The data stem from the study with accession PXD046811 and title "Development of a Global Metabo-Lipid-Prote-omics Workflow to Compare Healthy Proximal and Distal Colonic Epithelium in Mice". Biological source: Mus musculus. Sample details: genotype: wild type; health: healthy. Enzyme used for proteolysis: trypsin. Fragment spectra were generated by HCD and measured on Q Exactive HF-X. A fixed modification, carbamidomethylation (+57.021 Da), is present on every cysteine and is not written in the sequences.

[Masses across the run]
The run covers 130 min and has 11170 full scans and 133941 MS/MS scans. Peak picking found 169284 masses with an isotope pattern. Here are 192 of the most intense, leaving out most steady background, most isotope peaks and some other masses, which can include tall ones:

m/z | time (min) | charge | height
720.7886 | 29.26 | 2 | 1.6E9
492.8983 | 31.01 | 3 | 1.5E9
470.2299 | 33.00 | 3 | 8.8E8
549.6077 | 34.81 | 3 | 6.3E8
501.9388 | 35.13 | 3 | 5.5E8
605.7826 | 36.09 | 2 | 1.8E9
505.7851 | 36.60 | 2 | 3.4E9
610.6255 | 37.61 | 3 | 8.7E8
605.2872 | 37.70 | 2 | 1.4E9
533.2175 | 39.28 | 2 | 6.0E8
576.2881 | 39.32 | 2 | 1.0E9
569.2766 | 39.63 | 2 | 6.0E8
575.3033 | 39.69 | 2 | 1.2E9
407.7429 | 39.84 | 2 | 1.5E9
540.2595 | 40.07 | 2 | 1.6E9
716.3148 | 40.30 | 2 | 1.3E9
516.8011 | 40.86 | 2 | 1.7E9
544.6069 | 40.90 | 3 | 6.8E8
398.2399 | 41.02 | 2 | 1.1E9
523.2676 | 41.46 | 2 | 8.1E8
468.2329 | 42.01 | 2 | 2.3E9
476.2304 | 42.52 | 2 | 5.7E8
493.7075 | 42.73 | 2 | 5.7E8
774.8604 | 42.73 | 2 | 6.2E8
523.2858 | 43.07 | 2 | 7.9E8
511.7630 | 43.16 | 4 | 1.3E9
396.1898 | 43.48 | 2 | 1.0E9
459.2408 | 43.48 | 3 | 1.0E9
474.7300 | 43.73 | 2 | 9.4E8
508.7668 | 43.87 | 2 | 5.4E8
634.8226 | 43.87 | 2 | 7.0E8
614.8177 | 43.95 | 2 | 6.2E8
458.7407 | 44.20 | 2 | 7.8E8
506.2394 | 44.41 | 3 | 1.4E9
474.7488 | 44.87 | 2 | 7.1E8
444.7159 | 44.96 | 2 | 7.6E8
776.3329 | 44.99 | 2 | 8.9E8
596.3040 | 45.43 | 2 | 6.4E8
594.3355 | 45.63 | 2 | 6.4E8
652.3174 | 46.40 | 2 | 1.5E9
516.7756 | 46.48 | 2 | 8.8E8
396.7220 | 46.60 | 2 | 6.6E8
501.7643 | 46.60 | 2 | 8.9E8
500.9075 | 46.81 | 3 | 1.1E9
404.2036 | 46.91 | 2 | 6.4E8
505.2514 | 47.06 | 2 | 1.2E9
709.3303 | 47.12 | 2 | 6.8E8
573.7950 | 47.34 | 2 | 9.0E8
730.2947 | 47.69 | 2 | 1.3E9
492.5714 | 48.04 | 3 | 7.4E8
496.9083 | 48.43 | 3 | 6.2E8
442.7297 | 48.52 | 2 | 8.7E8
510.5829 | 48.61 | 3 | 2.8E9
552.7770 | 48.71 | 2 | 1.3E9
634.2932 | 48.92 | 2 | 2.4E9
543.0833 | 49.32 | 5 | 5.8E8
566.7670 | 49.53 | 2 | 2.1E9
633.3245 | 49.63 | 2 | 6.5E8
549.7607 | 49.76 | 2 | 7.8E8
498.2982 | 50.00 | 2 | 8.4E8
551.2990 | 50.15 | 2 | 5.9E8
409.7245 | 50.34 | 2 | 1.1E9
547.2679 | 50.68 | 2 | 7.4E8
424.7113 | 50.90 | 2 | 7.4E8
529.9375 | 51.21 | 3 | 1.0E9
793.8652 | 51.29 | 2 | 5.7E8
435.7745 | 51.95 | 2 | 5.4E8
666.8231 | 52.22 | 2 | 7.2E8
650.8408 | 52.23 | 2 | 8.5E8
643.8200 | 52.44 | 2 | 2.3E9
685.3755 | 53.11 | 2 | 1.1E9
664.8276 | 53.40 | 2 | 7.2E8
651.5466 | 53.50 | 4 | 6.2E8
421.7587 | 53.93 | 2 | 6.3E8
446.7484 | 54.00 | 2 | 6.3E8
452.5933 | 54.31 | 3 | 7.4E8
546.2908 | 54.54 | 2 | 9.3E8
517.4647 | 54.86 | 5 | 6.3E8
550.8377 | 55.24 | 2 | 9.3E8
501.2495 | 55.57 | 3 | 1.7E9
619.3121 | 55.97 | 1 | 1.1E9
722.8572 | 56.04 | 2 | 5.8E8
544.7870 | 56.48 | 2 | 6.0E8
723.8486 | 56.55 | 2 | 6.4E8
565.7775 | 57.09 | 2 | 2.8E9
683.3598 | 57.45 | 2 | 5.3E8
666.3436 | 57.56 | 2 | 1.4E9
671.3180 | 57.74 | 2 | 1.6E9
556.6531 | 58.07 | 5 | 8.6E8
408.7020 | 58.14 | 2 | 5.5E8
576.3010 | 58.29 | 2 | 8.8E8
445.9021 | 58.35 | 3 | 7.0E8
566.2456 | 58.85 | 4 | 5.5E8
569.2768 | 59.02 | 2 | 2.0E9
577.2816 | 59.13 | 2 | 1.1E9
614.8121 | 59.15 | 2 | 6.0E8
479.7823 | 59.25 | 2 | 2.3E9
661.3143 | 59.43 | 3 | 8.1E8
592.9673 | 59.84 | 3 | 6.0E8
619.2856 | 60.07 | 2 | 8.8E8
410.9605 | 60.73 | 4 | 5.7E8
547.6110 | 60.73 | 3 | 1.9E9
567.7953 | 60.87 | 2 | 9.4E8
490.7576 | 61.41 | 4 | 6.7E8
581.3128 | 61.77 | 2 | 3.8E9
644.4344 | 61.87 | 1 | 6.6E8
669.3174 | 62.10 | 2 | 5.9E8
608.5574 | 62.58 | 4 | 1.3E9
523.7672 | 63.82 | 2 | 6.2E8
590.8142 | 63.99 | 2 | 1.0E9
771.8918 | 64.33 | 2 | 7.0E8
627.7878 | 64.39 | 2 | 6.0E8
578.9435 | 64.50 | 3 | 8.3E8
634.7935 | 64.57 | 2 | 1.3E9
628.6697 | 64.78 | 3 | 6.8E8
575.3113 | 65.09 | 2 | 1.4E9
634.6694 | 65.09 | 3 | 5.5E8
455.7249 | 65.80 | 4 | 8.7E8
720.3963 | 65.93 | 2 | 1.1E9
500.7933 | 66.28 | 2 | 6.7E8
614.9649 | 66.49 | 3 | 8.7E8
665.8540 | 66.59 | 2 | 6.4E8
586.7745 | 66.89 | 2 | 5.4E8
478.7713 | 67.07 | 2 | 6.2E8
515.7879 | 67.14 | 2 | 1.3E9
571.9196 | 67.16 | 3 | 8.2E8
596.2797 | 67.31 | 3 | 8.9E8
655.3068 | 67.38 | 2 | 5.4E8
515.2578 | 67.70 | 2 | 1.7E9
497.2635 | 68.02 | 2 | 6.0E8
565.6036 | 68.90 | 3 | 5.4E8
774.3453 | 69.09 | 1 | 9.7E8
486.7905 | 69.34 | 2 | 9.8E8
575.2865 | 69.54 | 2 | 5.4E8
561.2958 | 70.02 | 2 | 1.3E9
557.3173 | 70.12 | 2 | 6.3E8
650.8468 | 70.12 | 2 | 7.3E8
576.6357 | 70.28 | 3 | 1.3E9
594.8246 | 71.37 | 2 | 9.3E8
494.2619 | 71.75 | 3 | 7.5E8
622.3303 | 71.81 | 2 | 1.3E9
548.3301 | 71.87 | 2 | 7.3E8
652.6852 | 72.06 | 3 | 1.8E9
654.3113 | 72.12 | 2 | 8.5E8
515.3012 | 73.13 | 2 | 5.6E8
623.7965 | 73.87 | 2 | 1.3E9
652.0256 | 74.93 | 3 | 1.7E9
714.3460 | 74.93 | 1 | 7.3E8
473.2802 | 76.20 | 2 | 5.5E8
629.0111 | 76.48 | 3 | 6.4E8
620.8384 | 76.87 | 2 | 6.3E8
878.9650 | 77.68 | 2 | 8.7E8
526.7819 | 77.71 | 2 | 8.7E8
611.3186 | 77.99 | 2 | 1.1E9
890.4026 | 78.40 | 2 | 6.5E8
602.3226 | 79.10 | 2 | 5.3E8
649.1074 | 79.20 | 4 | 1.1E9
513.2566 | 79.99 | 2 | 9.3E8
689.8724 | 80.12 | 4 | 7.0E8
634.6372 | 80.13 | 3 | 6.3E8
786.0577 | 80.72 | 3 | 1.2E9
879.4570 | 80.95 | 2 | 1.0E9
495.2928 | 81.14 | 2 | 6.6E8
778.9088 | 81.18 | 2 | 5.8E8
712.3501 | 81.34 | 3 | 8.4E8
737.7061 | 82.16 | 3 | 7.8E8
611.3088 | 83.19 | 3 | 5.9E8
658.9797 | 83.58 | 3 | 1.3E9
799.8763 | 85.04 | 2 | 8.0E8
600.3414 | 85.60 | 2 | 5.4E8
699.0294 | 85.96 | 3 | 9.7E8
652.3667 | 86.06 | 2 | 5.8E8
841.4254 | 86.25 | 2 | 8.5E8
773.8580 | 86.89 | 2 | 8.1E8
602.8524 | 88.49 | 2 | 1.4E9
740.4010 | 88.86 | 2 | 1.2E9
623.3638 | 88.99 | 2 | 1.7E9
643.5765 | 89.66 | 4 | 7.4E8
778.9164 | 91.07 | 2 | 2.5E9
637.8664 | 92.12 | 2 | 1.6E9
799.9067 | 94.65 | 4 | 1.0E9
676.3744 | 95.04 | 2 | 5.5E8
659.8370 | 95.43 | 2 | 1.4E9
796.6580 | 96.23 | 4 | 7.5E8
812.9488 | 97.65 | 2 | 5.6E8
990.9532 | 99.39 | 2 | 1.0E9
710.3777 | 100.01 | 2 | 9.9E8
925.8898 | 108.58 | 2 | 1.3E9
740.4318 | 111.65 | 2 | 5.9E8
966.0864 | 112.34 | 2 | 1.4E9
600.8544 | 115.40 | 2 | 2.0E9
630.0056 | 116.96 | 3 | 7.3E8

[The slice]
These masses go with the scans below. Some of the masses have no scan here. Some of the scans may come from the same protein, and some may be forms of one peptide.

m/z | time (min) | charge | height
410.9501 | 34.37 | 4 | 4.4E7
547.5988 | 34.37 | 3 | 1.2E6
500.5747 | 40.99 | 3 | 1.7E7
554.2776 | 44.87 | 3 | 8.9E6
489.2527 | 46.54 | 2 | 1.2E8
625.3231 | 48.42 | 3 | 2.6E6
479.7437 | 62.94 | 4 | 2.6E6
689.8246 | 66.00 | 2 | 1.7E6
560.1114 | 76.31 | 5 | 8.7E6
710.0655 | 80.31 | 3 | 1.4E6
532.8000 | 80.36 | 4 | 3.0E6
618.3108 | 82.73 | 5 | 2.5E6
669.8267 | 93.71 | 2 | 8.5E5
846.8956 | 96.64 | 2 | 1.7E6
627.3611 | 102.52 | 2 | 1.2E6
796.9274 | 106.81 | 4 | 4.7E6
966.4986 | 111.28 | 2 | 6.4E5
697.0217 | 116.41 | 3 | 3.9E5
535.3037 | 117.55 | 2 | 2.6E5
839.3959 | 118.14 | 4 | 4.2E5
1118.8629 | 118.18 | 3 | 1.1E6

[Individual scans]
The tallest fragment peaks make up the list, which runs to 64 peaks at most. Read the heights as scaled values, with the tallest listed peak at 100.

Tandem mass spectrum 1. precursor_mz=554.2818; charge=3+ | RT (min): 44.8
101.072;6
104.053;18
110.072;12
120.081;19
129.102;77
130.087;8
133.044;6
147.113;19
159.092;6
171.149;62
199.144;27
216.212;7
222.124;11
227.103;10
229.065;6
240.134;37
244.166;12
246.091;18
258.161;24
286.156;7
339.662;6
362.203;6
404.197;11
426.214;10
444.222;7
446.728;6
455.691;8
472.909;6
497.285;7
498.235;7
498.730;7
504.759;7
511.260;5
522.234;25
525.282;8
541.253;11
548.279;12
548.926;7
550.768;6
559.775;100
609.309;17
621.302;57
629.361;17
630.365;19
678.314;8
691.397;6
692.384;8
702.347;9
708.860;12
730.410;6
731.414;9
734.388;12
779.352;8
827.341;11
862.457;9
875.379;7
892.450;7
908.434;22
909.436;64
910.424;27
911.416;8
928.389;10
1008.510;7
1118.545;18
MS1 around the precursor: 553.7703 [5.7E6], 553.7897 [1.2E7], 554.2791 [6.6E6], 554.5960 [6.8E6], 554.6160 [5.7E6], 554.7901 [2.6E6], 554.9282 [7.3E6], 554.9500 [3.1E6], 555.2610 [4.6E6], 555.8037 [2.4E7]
What it could be:
#1 EKWVPEITHHCPK (confidence 99%)
From: Cell division control protein 42 homolog (Cdc42, P60766)
Annotation: {"y(9)++": 559.78, "y(1)-H2O": 129.10, "b(2)-H2O": 240.13, "y(1)": 147.11, "y(9)": 1118.55, "y(10)++": 609.31, "y(2)": 244.17, "precursor-H2O+++": 548.28, "imm(H)": 110.07, "y(4)": 541.25, "y(3)": 404.20, "b(3)-H2O": 426.21, "y(11)++": 702.35, "b(4)-H2O": 525.28, "y(6)": 779.35, "y(5)": 678.31, "y(1)-NH3": 130.09, "y(7)": 892.45, "b(3)": 444.22, "y(9)-H2O++": 550.77, "imm(W)": 159.09, "y(5)++": 339.66, "y(7)++": 446.73, "imm(C(cam))": 133.04}
Looks chimeric with: FNAHGDANTIVCNTK [z=3] - y(3) 362.20, y(4) 522.23, y(5) 621.30, y(6) 734.39, b(8) 827.34, b(9) 928.39

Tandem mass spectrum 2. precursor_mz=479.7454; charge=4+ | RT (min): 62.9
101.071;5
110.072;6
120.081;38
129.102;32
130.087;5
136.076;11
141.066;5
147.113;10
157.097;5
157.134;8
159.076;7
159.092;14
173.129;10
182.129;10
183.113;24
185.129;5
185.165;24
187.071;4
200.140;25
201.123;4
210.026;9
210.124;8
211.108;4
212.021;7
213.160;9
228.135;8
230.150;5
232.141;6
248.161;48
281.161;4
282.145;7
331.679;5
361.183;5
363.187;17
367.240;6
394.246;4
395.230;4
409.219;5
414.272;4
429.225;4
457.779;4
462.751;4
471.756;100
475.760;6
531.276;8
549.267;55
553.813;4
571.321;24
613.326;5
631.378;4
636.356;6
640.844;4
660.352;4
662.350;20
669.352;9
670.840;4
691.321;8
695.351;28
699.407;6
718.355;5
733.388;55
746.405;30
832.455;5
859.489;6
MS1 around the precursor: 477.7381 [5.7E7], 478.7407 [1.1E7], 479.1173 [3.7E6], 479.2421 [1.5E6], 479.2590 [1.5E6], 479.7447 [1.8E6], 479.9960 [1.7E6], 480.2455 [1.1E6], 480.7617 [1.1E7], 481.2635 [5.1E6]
What it could be:
#1 KWNFDFQNHKPLEGR (confidence 99%)
From: Cyclin-dependent kinase inhibitor 1B (Cdkn1b, P46414)
Annotation: {"imm(F)": 120.08, "y(5)": 571.32, "imm(W)": 159.09, "b(5)": 691.32, "y(9)-NH3++": 531.28, "y(2)": 232.14, "imm(H)": 110.07, "y(8)++": 475.76, "y(3)": 361.18, "y(10)++": 613.33, "imm(Q)": 101.07, "y(10)+++": 409.22, "y(11)++": 670.84, "b(3)": 429.23}

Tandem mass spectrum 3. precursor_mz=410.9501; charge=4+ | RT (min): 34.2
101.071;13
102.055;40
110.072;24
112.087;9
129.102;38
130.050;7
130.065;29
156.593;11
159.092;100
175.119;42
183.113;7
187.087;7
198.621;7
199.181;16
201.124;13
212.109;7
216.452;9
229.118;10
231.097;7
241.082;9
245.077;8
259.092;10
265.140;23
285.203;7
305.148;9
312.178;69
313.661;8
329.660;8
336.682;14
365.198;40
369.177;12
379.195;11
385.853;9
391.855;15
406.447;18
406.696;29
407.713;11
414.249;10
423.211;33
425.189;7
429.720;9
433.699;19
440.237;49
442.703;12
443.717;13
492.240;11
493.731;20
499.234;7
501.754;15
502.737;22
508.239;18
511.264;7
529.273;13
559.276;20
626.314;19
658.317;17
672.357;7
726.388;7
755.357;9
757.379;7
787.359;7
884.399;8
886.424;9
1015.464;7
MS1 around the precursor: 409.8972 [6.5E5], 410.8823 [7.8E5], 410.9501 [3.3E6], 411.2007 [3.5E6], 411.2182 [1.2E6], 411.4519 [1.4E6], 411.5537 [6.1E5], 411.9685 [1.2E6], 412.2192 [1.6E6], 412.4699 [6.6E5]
What it could be:
#1 RKEDEVEEWQHR (confidence 99%)
From: Ezrin (Ezr, P26040)
Annotation: {"imm(W)": 159.09, "y(2)": 312.18, "y(3)": 440.24, "y(1)": 175.12, "imm(E)": 102.06, "y(3)-NH3": 423.21, "precursor-NH3++++": 406.70, "imm(H)": 110.07, "b(4)++": 265.14, "y(6)-H2O++": 433.70, "y(4)": 626.31, "precursor-H2O++++": 406.45, "b(8)++": 508.24, "b(5)": 658.32, "internal-EV-CO": 201.12, "b(4)": 529.27, "imm(Q)": 101.07, "b(7)++": 443.72, "y(5)-H2O++": 369.18, "y(6)++": 442.70, "y(7)++": 492.24, "y(2)++": 156.59, "b(6)++": 379.20, "internal-EE": 259.09, "internal-EV": 229.12, "b(3)": 414.25, "y(5)": 755.36, "y(4)-NH3++": 305.15, "internal-EE-H2O": 241.08, "b(7)": 886.42, "imm(R-NH3)": 112.09, "b(5)++": 329.66, "y(6)": 884.40, "y(4)++": 313.66, "internal-ED": 245.08, "y(3)-NH3++": 212.11, "b(2)": 285.20, "internal-EE-CO": 231.10, "b(8)-H2O++": 499.23, "b(8)": 1015.46, "b(4)-H2O": 511.26, "b(6)": 757.38, "b(3)-H2O++": 198.62}

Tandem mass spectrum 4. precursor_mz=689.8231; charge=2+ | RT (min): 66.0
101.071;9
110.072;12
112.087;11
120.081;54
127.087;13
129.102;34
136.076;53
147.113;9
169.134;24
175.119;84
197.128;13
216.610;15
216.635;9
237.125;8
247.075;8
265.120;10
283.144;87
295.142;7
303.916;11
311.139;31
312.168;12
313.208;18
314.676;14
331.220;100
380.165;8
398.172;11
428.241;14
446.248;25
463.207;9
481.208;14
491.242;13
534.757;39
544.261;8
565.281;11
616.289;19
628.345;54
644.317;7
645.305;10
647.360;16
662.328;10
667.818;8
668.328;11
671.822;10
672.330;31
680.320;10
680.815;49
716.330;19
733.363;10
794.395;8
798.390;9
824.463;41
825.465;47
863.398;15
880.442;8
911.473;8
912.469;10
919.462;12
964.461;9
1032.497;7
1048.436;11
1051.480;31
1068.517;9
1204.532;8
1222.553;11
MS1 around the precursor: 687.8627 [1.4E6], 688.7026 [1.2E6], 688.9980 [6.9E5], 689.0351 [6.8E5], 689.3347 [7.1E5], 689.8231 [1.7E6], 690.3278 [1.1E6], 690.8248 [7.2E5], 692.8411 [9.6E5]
What it could be:
#1 FYSTFATDDRR (confidence 99%)
From: Enoyl-CoA hydratase, mitochondrial (Echs1, Q8BH95)
Annotation: {"y(2)": 331.22, "a(2)": 283.14, "y(1)": 175.12, "imm(F)": 120.08, "imm(Y)": 136.08, "precursor-H2O++": 680.82, "y(9)++": 534.76, "b(2)": 311.14, "y(9)-NH3": 1051.48, "y(3)": 446.25, "y(10)++": 616.29, "y(6)-NH3": 716.33, "y(2)-H2O": 313.21, "y(7)-NH3": 863.40, "b(4)-H2O": 481.21, "y(3)-H2O": 428.24, "y(8)++": 491.24, "imm(R-NH3)": 112.09, "b(3)": 398.17, "b(9)": 1048.44, "y(5)": 662.33, "y(6)": 733.36, "y(5)-NH3": 645.31, "y(8)-NH3": 964.46, "y(9)": 1068.52, "y(7)": 880.44, "b(3)-H2O": 380.17, "b(10)": 1204.53, "y(5)-H2O": 644.32}

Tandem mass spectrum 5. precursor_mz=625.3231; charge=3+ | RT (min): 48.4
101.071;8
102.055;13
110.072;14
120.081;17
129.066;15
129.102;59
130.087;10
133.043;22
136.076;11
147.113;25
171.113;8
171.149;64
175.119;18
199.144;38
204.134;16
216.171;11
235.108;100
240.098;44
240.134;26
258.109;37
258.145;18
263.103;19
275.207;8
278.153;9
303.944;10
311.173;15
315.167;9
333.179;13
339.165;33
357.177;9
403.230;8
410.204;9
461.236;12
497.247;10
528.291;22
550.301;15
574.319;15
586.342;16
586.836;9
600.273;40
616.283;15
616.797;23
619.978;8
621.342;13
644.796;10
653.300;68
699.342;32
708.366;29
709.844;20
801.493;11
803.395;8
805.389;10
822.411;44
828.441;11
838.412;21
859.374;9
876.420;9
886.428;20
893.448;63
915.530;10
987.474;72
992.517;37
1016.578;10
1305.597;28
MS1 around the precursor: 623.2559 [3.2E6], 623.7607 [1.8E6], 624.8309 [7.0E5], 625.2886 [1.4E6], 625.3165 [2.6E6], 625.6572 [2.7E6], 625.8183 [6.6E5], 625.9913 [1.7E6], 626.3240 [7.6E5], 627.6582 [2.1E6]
What it could be:
#1 VVASVIPDDHNAQPQQR (confidence 90%)
From: NADPH oxidase activator 1 (Noxa1, Q8CJ00)
Annotation: {"y(11)++": 653.30, "a(2)": 171.15, "b(2)": 199.14, "y(11)": 1305.60, "internal-VAS-H2O": 240.13, "y(4)": 528.29, "y(15)++": 838.41, "y(12)++": 709.84, "internal-VAS": 258.15, "y(1)": 175.12, "imm(H)": 110.07, "imm(Q)": 101.07}
Looks chimeric with: EQVANSAFVER [z=2] - b(2) 258.11, b(3) 357.18, y(3) 403.23, y(4) 550.30, y(6) 708.37, y(7) 822.41, y(8) 893.45, y(9) 992.52

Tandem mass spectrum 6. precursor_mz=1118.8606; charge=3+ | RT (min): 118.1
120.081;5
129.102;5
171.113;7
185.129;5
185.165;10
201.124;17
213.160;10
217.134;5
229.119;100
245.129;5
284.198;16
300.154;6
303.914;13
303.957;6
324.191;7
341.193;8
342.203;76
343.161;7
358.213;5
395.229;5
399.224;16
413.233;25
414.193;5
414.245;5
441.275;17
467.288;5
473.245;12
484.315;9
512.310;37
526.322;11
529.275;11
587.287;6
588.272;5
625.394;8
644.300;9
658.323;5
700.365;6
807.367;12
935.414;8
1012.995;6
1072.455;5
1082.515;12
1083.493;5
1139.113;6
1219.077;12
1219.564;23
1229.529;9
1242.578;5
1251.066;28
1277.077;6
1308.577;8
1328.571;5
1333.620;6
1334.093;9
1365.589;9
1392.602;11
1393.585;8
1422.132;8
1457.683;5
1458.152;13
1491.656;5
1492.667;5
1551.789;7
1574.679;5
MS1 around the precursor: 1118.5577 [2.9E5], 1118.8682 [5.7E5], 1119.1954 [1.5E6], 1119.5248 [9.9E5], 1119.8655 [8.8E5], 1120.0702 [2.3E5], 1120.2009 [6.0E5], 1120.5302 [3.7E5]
What it could be:
#1 VEIVAINDPFIDLNYM[Oxidation]VYM[Oxidation]FQYDSTHGK (confidence 99%)
From: Glyceraldehyde-3-phosphate dehydrogenase (Gapdh, P16858)
Annotation: {"b(2)": 229.12, "b(3)": 342.20, "b(5)": 512.31, "y(20)++": 1251.07, "b(4)": 441.28, "a(2)": 201.12, "internal-IVA": 284.20, "y(7)": 807.37, "y(11)": 1392.60, "y(5)": 529.28, "internal-IV-CO": 185.17, "internal-IV": 213.16, "y(6)": 644.30, "y(22)++": 1365.59, "a(5)": 484.32, "y(10)": 1229.53, "b(6)": 625.39, "y(21)++": 1308.58, "y(23)++": 1422.13, "y(3)": 341.19, "y(8)": 935.41, "b(3)-H2O": 324.19, "internal-VA": 171.11, "internal-IND": 343.16, "internal-PFIDLN": 700.37, "internal-PF-CO": 217.13, "y(17)++": 1072.46, "internal-PF": 245.13, "internal-AI": 185.13, "y(12) iso1": 1492.67, "imm(F)": 120.08, "internal-PFI": 358.21, "y(12)": 1491.66, "y(1)-H2O": 129.10}

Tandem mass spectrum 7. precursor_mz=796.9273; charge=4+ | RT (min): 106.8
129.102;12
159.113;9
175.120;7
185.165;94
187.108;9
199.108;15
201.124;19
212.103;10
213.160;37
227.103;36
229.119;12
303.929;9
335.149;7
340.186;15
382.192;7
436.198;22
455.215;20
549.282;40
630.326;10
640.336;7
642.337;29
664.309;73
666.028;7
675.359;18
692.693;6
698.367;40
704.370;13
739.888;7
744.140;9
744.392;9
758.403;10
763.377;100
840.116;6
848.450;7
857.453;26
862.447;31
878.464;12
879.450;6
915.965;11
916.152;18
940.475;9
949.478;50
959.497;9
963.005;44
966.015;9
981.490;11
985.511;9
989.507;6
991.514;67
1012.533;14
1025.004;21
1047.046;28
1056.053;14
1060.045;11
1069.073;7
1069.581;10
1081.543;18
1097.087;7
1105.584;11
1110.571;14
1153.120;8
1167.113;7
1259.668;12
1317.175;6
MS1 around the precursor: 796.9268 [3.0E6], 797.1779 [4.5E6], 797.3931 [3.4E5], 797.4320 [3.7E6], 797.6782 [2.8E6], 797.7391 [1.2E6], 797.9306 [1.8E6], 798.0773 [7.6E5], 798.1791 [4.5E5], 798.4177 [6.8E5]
What it could be:
#1 VIPELN[Deamidated]GKLTGMAFRVPTPNVSVVDLTCR (confidence 95%)
From: Glyceraldehyde-3-phosphate dehydrogenase (Gapdh, P16858)
Annotation: {"y(6)": 763.38, "a(2)": 185.17, "y(5)": 664.31, "y(27)+++": 991.51, "y(8)": 949.48, "y(4)": 549.28, "b(2)": 213.16, "internal-PE": 227.10, "y(7)": 862.45, "y(3)": 436.20, "internal-PELN[Deamidated]": 455.22, "internal-LN[Deamidated]-CO": 201.12, "y(25)+++": 916.15, "internal-PT": 199.11, "internal-IPE": 340.19, "y(20)++": 1110.57, "internal-LN[Deamidated]": 229.12, "y(23)++": 1259.67, "y(24)+++": 878.46, "y(19)++": 1060.05, "b(20)++ iso1": 1069.58, "internal-PN": 212.10, "y(11)++": 630.33, "y(17)++": 966.02, "internal-VS": 187.11, "internal-VS-CO": 159.11, "b(22)-H2O++": 1153.12, "y(1)": 175.12, "b(20)++": 1069.07, "y(15)-NH3++": 848.45, "y(2)": 335.15, "y(6)++": 382.19, "y(21)++": 1167.11, "y(24)++": 1317.18, "y(23)+++": 840.12}

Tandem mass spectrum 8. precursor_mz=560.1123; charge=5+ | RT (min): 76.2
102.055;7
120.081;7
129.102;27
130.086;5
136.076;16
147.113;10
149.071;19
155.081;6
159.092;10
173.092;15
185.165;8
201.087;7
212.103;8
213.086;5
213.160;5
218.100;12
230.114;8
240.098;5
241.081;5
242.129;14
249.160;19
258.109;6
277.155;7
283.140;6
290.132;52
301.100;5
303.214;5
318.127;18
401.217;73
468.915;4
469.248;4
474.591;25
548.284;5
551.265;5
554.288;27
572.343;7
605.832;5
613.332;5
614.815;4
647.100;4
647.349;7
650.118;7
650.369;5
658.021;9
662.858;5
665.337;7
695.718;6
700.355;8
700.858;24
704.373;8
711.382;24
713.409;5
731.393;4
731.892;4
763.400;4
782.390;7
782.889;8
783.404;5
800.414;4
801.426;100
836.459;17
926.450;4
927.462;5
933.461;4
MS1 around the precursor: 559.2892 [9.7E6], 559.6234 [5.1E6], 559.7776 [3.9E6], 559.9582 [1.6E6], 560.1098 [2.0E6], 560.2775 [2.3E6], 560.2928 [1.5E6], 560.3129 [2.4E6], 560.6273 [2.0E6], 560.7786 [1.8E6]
What it could be:
#1 AENGKLVIN[Deamidated]GKPITIFQERDPTNIK (confidence 75%)
#2 AEN[Deamidated]GKLVINGKPITIFQERDPTNIK (confidence 5%)
#3 AENGKLVINGKPITIFQERDPTNIK as its M+1 isotope (confidence 5%)
From: Glyceraldehyde-3-phosphate dehydrogenase (Gapdh, P16858)
Annotation for the leading candidate: {"y(1)-H2O": 129.10, "y(14)++": 836.46, "a(2)": 173.09, "y(1)": 147.11, "y(17)+++": 658.02, "b(2)": 201.09, "imm(F)": 120.08, "y(5)": 572.34, "imm(E)": 102.06, "y(18)+++": 695.72, "b(6)": 613.33, "y(1)-NH3": 130.09, "y(12)++ iso1": 731.89, "y(12)++": 731.39}

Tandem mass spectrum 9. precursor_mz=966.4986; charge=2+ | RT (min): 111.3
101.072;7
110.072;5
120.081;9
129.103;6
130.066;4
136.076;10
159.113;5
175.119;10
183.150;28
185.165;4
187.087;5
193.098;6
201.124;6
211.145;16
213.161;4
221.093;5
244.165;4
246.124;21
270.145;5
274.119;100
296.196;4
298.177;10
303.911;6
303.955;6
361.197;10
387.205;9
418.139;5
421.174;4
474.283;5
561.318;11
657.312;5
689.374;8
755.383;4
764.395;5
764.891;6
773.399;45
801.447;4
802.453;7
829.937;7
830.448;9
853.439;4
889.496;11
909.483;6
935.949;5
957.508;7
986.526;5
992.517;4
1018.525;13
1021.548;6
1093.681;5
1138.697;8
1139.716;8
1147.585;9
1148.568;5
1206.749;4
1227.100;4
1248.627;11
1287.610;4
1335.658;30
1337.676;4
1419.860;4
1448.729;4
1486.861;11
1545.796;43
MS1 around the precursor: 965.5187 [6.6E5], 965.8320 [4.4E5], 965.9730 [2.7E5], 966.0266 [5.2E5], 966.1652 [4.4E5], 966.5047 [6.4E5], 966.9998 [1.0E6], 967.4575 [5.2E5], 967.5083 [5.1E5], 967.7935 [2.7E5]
What it could be:
#1 SWIPISTEESLQSIWR (confidence 99%)
From: NADPH oxidase activator 1 (Noxa1, Q8CJ00)
Annotation: {"b(2)": 274.12, "y(13)++": 773.40, "y(13)": 1545.80, "y(11)": 1335.66, "internal-IP-CO": 183.15, "a(2)": 246.12, "internal-IP": 211.15, "y(8)": 1018.53, "y(7)": 889.50, "y(10)": 1248.63, "y(4)": 561.32, "y(2)": 361.20, "y(1)": 175.12, "internal-PIS": 298.18, "b(3)": 387.21, "y(9)": 1147.59, "y(5)": 689.37, "imm(Q)": 101.07, "y(6)": 802.45, "y(14)++": 829.94, "precursor-H2O++": 957.51, "y(13)-NH3++": 764.89, "internal-IS": 201.12, "y(3)": 474.28, "y(13)-H2O++": 764.40, "internal-PISTEE": 657.31, "y(12)": 1448.73}

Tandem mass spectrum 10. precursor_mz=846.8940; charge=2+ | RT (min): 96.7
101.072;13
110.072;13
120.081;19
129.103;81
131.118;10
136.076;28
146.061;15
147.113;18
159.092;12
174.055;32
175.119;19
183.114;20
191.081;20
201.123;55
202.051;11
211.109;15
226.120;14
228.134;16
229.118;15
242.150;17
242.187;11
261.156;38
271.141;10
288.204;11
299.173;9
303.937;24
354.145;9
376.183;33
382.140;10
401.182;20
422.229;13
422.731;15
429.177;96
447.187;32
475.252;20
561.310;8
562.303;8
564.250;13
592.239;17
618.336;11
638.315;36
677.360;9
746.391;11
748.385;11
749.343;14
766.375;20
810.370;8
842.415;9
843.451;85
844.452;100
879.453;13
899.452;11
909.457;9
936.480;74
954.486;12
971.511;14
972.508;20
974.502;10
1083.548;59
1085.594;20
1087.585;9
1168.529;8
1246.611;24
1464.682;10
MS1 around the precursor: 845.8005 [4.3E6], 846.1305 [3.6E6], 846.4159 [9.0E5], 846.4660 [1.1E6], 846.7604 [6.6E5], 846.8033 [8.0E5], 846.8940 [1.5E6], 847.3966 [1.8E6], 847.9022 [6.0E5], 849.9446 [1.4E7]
What it could be:
#1 EVW[Dioxidation]YFGLQYVDNK (confidence 90%)
From: Ezrin (Ezr, P26040)
Annotation: {"b(3)-H2O": 429.18, "y(1)-H2O": 129.10, "y(8)": 936.48, "y(9)": 1083.55, "a(2)": 201.12, "y(2)": 261.16, "y(5)": 638.32, "y(3)": 376.18, "b(3)": 447.19, "imm(Y)": 136.08, "y(10)": 1246.61, "y(6)": 766.38, "y(4)": 475.25, "imm(F)": 120.08, "y(1)": 147.11, "internal-LQ": 242.15, "b(4)-H2O": 592.24, "b(2)": 229.12, "b(2)-H2O": 211.11, "y(6)-NH3": 749.34, "y(7)": 879.45, "imm(Q)": 101.07, "imm(W)": 159.09, "internal-W[Dioxidation]Y": 382.14, "y(11)": 1464.68, "internal-W[Dioxidation]Y-CO": 354.15, "internal-GLQ": 299.17}

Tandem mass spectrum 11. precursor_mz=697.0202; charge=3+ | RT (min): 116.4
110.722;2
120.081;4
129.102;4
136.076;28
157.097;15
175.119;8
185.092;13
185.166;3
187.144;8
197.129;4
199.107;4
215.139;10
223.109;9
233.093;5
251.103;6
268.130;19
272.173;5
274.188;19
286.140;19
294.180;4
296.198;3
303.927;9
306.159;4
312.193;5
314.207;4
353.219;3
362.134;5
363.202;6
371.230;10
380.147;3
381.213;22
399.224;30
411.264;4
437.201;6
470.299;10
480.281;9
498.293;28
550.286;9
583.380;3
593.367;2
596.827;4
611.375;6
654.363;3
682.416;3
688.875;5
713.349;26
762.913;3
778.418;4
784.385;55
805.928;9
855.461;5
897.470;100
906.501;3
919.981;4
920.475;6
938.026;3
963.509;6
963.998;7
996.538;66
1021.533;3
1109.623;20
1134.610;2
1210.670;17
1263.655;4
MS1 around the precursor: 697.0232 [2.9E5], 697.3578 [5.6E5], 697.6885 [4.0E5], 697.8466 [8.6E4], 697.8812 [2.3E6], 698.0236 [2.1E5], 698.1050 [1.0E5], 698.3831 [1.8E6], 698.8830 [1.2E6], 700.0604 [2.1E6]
What it could be:
#1 YSEVSFLELDKFLEDVR (confidence 99%)
From: Nuclear receptor-binding protein 2 (Nrbp2, Q91V36)
Annotation: {"imm(Y)": 136.08, "y(2)": 274.19, "y(13)++": 805.93, "a(2)": 223.11, "y(1)": 175.12, "y(16)++": 963.51, "y(15)++ iso1": 920.48, "b(2)": 251.10, "b(3)-H2O": 362.13, "y(11)++": 688.88, "y(14)++": 855.46, "b(2)-H2O": 233.09, "y(15)++": 919.98, "imm(F)": 120.08, "y(6)": 778.42, "y(10)": 1263.66, "y(7)": 906.50, "y(8)": 1021.53, "b(3)": 380.15, "y(9)": 1134.61}
Looks chimeric with: SPTLVIAYLMMR [z=2] - b(2) 185.09, b(3) 286.14, y(2) 306.16, b(4) 399.22, y(3) 437.20, b(5) 498.29, y(4) 550.29, b(6) 611.38, b(7) 682.42, y(5) 713.35, y(6) 784.39, y(7) 897.47, y(8) 996.54, y(9) 1109.62, y(10) 1210.67

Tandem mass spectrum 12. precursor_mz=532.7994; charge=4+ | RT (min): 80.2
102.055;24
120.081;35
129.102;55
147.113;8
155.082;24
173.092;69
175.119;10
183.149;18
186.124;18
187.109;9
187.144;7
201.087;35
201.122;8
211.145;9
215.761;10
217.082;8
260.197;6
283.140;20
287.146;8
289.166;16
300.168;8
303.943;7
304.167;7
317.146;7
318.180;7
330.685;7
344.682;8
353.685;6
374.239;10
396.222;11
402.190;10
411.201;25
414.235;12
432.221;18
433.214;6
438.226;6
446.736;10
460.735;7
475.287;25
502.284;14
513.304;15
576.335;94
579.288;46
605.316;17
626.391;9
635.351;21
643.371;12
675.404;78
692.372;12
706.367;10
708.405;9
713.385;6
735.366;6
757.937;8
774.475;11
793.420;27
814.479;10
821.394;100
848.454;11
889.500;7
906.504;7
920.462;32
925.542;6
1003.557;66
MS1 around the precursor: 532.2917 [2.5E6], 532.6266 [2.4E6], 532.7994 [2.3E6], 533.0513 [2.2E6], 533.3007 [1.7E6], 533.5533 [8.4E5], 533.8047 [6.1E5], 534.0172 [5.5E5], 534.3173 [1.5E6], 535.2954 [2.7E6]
What it could be:
#1 AEN[Deamidated]GKLVINGKPITIFQER (confidence 90%)
From: Glyceraldehyde-3-phosphate dehydrogenase (Gapdh, P16858)
Annotation: {"a(2)": 173.09, "y(8)": 1003.56, "y(4)": 579.29, "imm(F)": 120.08, "b(2)": 201.09, "y(6)": 793.42, "imm(E)": 102.06, "y(3)": 432.22, "y(8)++": 502.28, "y(5)": 692.37, "y(17)+++": 643.37, "internal-N[Deamidated]GKL": 414.24, "y(1)": 175.12, "y(14)++": 814.48, "y(12)++": 708.41, "y(13)++": 757.94, "internal-NGK": 300.17, "y(7)": 906.50, "b(7)": 713.39}

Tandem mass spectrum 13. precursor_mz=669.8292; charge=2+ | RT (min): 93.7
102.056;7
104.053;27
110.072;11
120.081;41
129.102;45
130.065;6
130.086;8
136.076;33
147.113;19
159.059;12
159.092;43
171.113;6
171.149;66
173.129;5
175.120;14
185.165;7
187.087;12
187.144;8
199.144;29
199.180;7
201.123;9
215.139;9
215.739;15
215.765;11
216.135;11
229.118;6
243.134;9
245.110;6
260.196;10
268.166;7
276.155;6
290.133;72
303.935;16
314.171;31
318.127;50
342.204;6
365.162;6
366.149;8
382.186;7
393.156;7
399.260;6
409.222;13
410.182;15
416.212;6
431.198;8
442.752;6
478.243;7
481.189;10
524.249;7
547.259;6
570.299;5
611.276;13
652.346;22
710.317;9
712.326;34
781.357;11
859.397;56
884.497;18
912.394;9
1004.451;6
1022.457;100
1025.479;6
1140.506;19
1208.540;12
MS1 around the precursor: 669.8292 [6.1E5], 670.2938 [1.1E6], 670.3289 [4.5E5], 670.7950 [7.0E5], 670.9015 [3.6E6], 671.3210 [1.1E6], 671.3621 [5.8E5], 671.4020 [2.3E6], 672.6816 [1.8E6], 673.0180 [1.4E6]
What it could be:
#1 VVDLMAYMAS[Dehydrated]KE (confidence 70%)
From: Glyceraldehyde-3-phosphate dehydrogenase (Gapdh, P16858), if the peptide is right
Annotation: {"a(2)": 171.15, "imm(Y)": 136.08, "b(3)": 314.17, "b(2)": 199.14, "imm(M)": 104.05, "y(10)": 1140.51, "y(7)": 781.36, "y(8)": 912.39, "y(6)": 710.32, "internal-MAY": 366.15, "internal-DLMA": 431.20, "imm(E)": 102.06, "y(9)": 1025.48, "y(2)": 276.16, "y(5)": 547.26, "y(4)": 416.21}

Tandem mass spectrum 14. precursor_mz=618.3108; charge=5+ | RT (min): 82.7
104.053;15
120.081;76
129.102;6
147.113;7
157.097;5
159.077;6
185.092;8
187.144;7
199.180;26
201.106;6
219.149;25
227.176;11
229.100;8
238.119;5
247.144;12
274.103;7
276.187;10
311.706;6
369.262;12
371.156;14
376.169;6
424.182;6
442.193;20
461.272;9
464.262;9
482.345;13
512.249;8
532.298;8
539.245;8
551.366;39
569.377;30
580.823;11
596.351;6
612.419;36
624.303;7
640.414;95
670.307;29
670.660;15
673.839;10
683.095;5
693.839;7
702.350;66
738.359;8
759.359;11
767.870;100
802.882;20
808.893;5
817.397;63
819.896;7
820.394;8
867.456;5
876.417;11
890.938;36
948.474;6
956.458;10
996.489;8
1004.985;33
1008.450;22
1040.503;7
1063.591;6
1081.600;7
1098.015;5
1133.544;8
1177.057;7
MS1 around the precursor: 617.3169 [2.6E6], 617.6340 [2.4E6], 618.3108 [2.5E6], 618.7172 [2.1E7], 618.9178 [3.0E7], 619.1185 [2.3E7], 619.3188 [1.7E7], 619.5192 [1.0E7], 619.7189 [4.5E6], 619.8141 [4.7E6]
What it could be: no reliable match

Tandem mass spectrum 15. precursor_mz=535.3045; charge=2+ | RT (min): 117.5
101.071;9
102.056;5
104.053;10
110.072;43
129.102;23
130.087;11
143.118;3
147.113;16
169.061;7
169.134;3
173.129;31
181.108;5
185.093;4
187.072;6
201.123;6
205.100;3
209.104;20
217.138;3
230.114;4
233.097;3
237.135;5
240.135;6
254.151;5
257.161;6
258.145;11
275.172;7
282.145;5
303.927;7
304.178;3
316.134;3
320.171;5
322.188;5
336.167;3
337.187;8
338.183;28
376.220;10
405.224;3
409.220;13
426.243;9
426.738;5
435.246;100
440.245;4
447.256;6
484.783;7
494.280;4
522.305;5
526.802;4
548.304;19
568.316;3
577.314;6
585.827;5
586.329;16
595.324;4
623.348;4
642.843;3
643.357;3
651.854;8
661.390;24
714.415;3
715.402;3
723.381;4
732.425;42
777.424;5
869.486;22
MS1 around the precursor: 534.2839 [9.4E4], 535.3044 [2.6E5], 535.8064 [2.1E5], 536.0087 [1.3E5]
What it could be:
#1 TVHAITATQK (confidence 99%)
From: Glyceraldehyde-3-phosphate dehydrogenase (Gapdh, P16858)
Annotation: {"y(8)++": 435.25, "imm(H)": 110.07, "y(7)": 732.43, "a(2)": 173.13, "b(3)": 338.18, "y(6)": 661.39, "y(1)-H2O": 129.10, "y(8)": 869.49, "internal-HA": 209.10, "y(5)": 548.30, "y(1)": 147.11, "b(4)": 409.22, "y(2)-NH3": 258.15, "y(1)-NH3": 130.09, "y(3)": 376.22, "imm(Q)": 101.07, "y(8)-H2O++": 426.24, "y(2)": 275.17, "y(9)++": 484.78, "y(4)": 447.26, "y(2)-H2O": 257.16, "b(2)": 201.12, "b(5)": 522.31, "b(3)-H2O": 320.17, "y(8)-NH3++": 426.74, "internal-HAI": 322.19, "internal-HA-CO": 181.11, "internal-VH": 237.14, "b(8)-H2O": 777.42, "b(6)": 623.35, "internal-TQ": 230.11, "y(7)-H2O": 714.42, "y(7)-NH3": 715.40}

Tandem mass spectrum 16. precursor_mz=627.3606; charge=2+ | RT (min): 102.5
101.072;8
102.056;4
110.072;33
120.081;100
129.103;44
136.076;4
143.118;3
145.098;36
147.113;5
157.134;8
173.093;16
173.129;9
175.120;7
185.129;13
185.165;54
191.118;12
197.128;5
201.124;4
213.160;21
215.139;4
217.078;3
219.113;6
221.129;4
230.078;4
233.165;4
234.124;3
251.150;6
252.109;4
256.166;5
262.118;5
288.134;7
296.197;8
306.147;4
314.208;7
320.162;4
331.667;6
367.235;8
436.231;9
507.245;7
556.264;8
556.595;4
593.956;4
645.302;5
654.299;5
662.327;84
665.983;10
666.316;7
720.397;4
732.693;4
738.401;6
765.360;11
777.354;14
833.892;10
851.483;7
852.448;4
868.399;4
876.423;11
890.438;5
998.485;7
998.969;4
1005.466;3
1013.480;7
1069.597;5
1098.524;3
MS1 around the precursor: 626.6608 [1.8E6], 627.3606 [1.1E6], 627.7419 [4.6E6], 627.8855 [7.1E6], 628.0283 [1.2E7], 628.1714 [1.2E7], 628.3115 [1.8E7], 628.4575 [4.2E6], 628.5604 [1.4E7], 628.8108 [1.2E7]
What it could be:
#1 LAAFLETTFLK (confidence 99%)
From: Nuclear receptor-binding protein 2 (Nrbp2, Q91V36)
Annotation: {"imm(F)": 120.08, "y(1)-H2O": 129.10, "b(2)": 185.13, "a(2)": 157.13, "y(7)": 851.48, "y(6)": 738.40, "y(9)": 1069.60, "y(1)": 147.11, "b(3)": 256.17, "imm(E)": 102.06, "y(6)-H2O": 720.40}

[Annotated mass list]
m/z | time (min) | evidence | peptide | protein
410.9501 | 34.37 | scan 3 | RKEDEVEEWQHR | Ezr
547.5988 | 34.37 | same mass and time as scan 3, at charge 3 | RKEDEVEEWQHR | Ezr
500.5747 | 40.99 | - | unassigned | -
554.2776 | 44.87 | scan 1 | EKWVPEITHHCPK | Cdc42
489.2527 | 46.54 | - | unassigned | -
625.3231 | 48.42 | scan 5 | VVASVIPDDHNAQPQQR | Noxa1
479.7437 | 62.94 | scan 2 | KWNFDFQNHKPLEGR | Cdkn1b
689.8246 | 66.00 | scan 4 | FYSTFATDDRR | Echs1
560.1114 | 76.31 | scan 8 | AENGKLVIN[Deamidated]GKPITIFQERDPTNIK (modification uncertain) | Gapdh
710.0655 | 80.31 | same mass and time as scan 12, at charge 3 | AEN[Deamidated]GKLVINGKPITIFQER | Gapdh
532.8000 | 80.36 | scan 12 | AEN[Deamidated]GKLVINGKPITIFQER | Gapdh
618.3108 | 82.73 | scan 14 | unassigned | -
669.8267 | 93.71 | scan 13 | VVDLMAYMAS[Dehydrated]KE (uncertain) | Gapdh, if the peptide is right
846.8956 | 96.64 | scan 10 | EVW[Dioxidation]YFGLQYVDNK | Ezr
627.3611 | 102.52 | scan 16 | LAAFLETTFLK | Nrbp2
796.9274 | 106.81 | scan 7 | VIPELN[Deamidated]GKLTGMAFRVPTPNVSVVDLTCR | Gapdh
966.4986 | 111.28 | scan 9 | SWIPISTEESLQSIWR | Noxa1
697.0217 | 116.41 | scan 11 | YSEVSFLELDKFLEDVR | Nrbp2
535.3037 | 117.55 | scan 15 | TVHAITATQK | Gapdh
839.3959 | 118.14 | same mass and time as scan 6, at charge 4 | VEIVAINDPFIDLNYM[Oxidation]VYM[Oxidation]FQYDSTHGK | Gapdh
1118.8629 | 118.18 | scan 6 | VEIVAINDPFIDLNYM[Oxidation]VYM[Oxidation]FQYDSTHGK | Gapdh

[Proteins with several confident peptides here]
- Scans 3 and 10: 2 peptides of Ezrin (Ezr, P26040). These scans cover residues 41-53 and 437-448 of its 586 residues.
- Scans 5 and 9: 2 peptides of NADPH oxidase activator 1 (Noxa1, Q8CJ00). These scans cover residues 205-221 and 334-349 of its 444 residues.
- Scans 6, 7, 8, 12 and 15: 5 peptides of Glyceraldehyde-3-phosphate dehydrogenase (Gapdh, P16858). These scans cover residues 26-53, 60-84, 175-184 and 218-246 of its 333 residues. Scan 13 may belong here too.
- Scans 11 and 16: 2 peptides of Nuclear receptor-binding protein 2 (Nrbp2, Q91V36). These scans cover residues 358-374 and 483-493 of its 499 residues.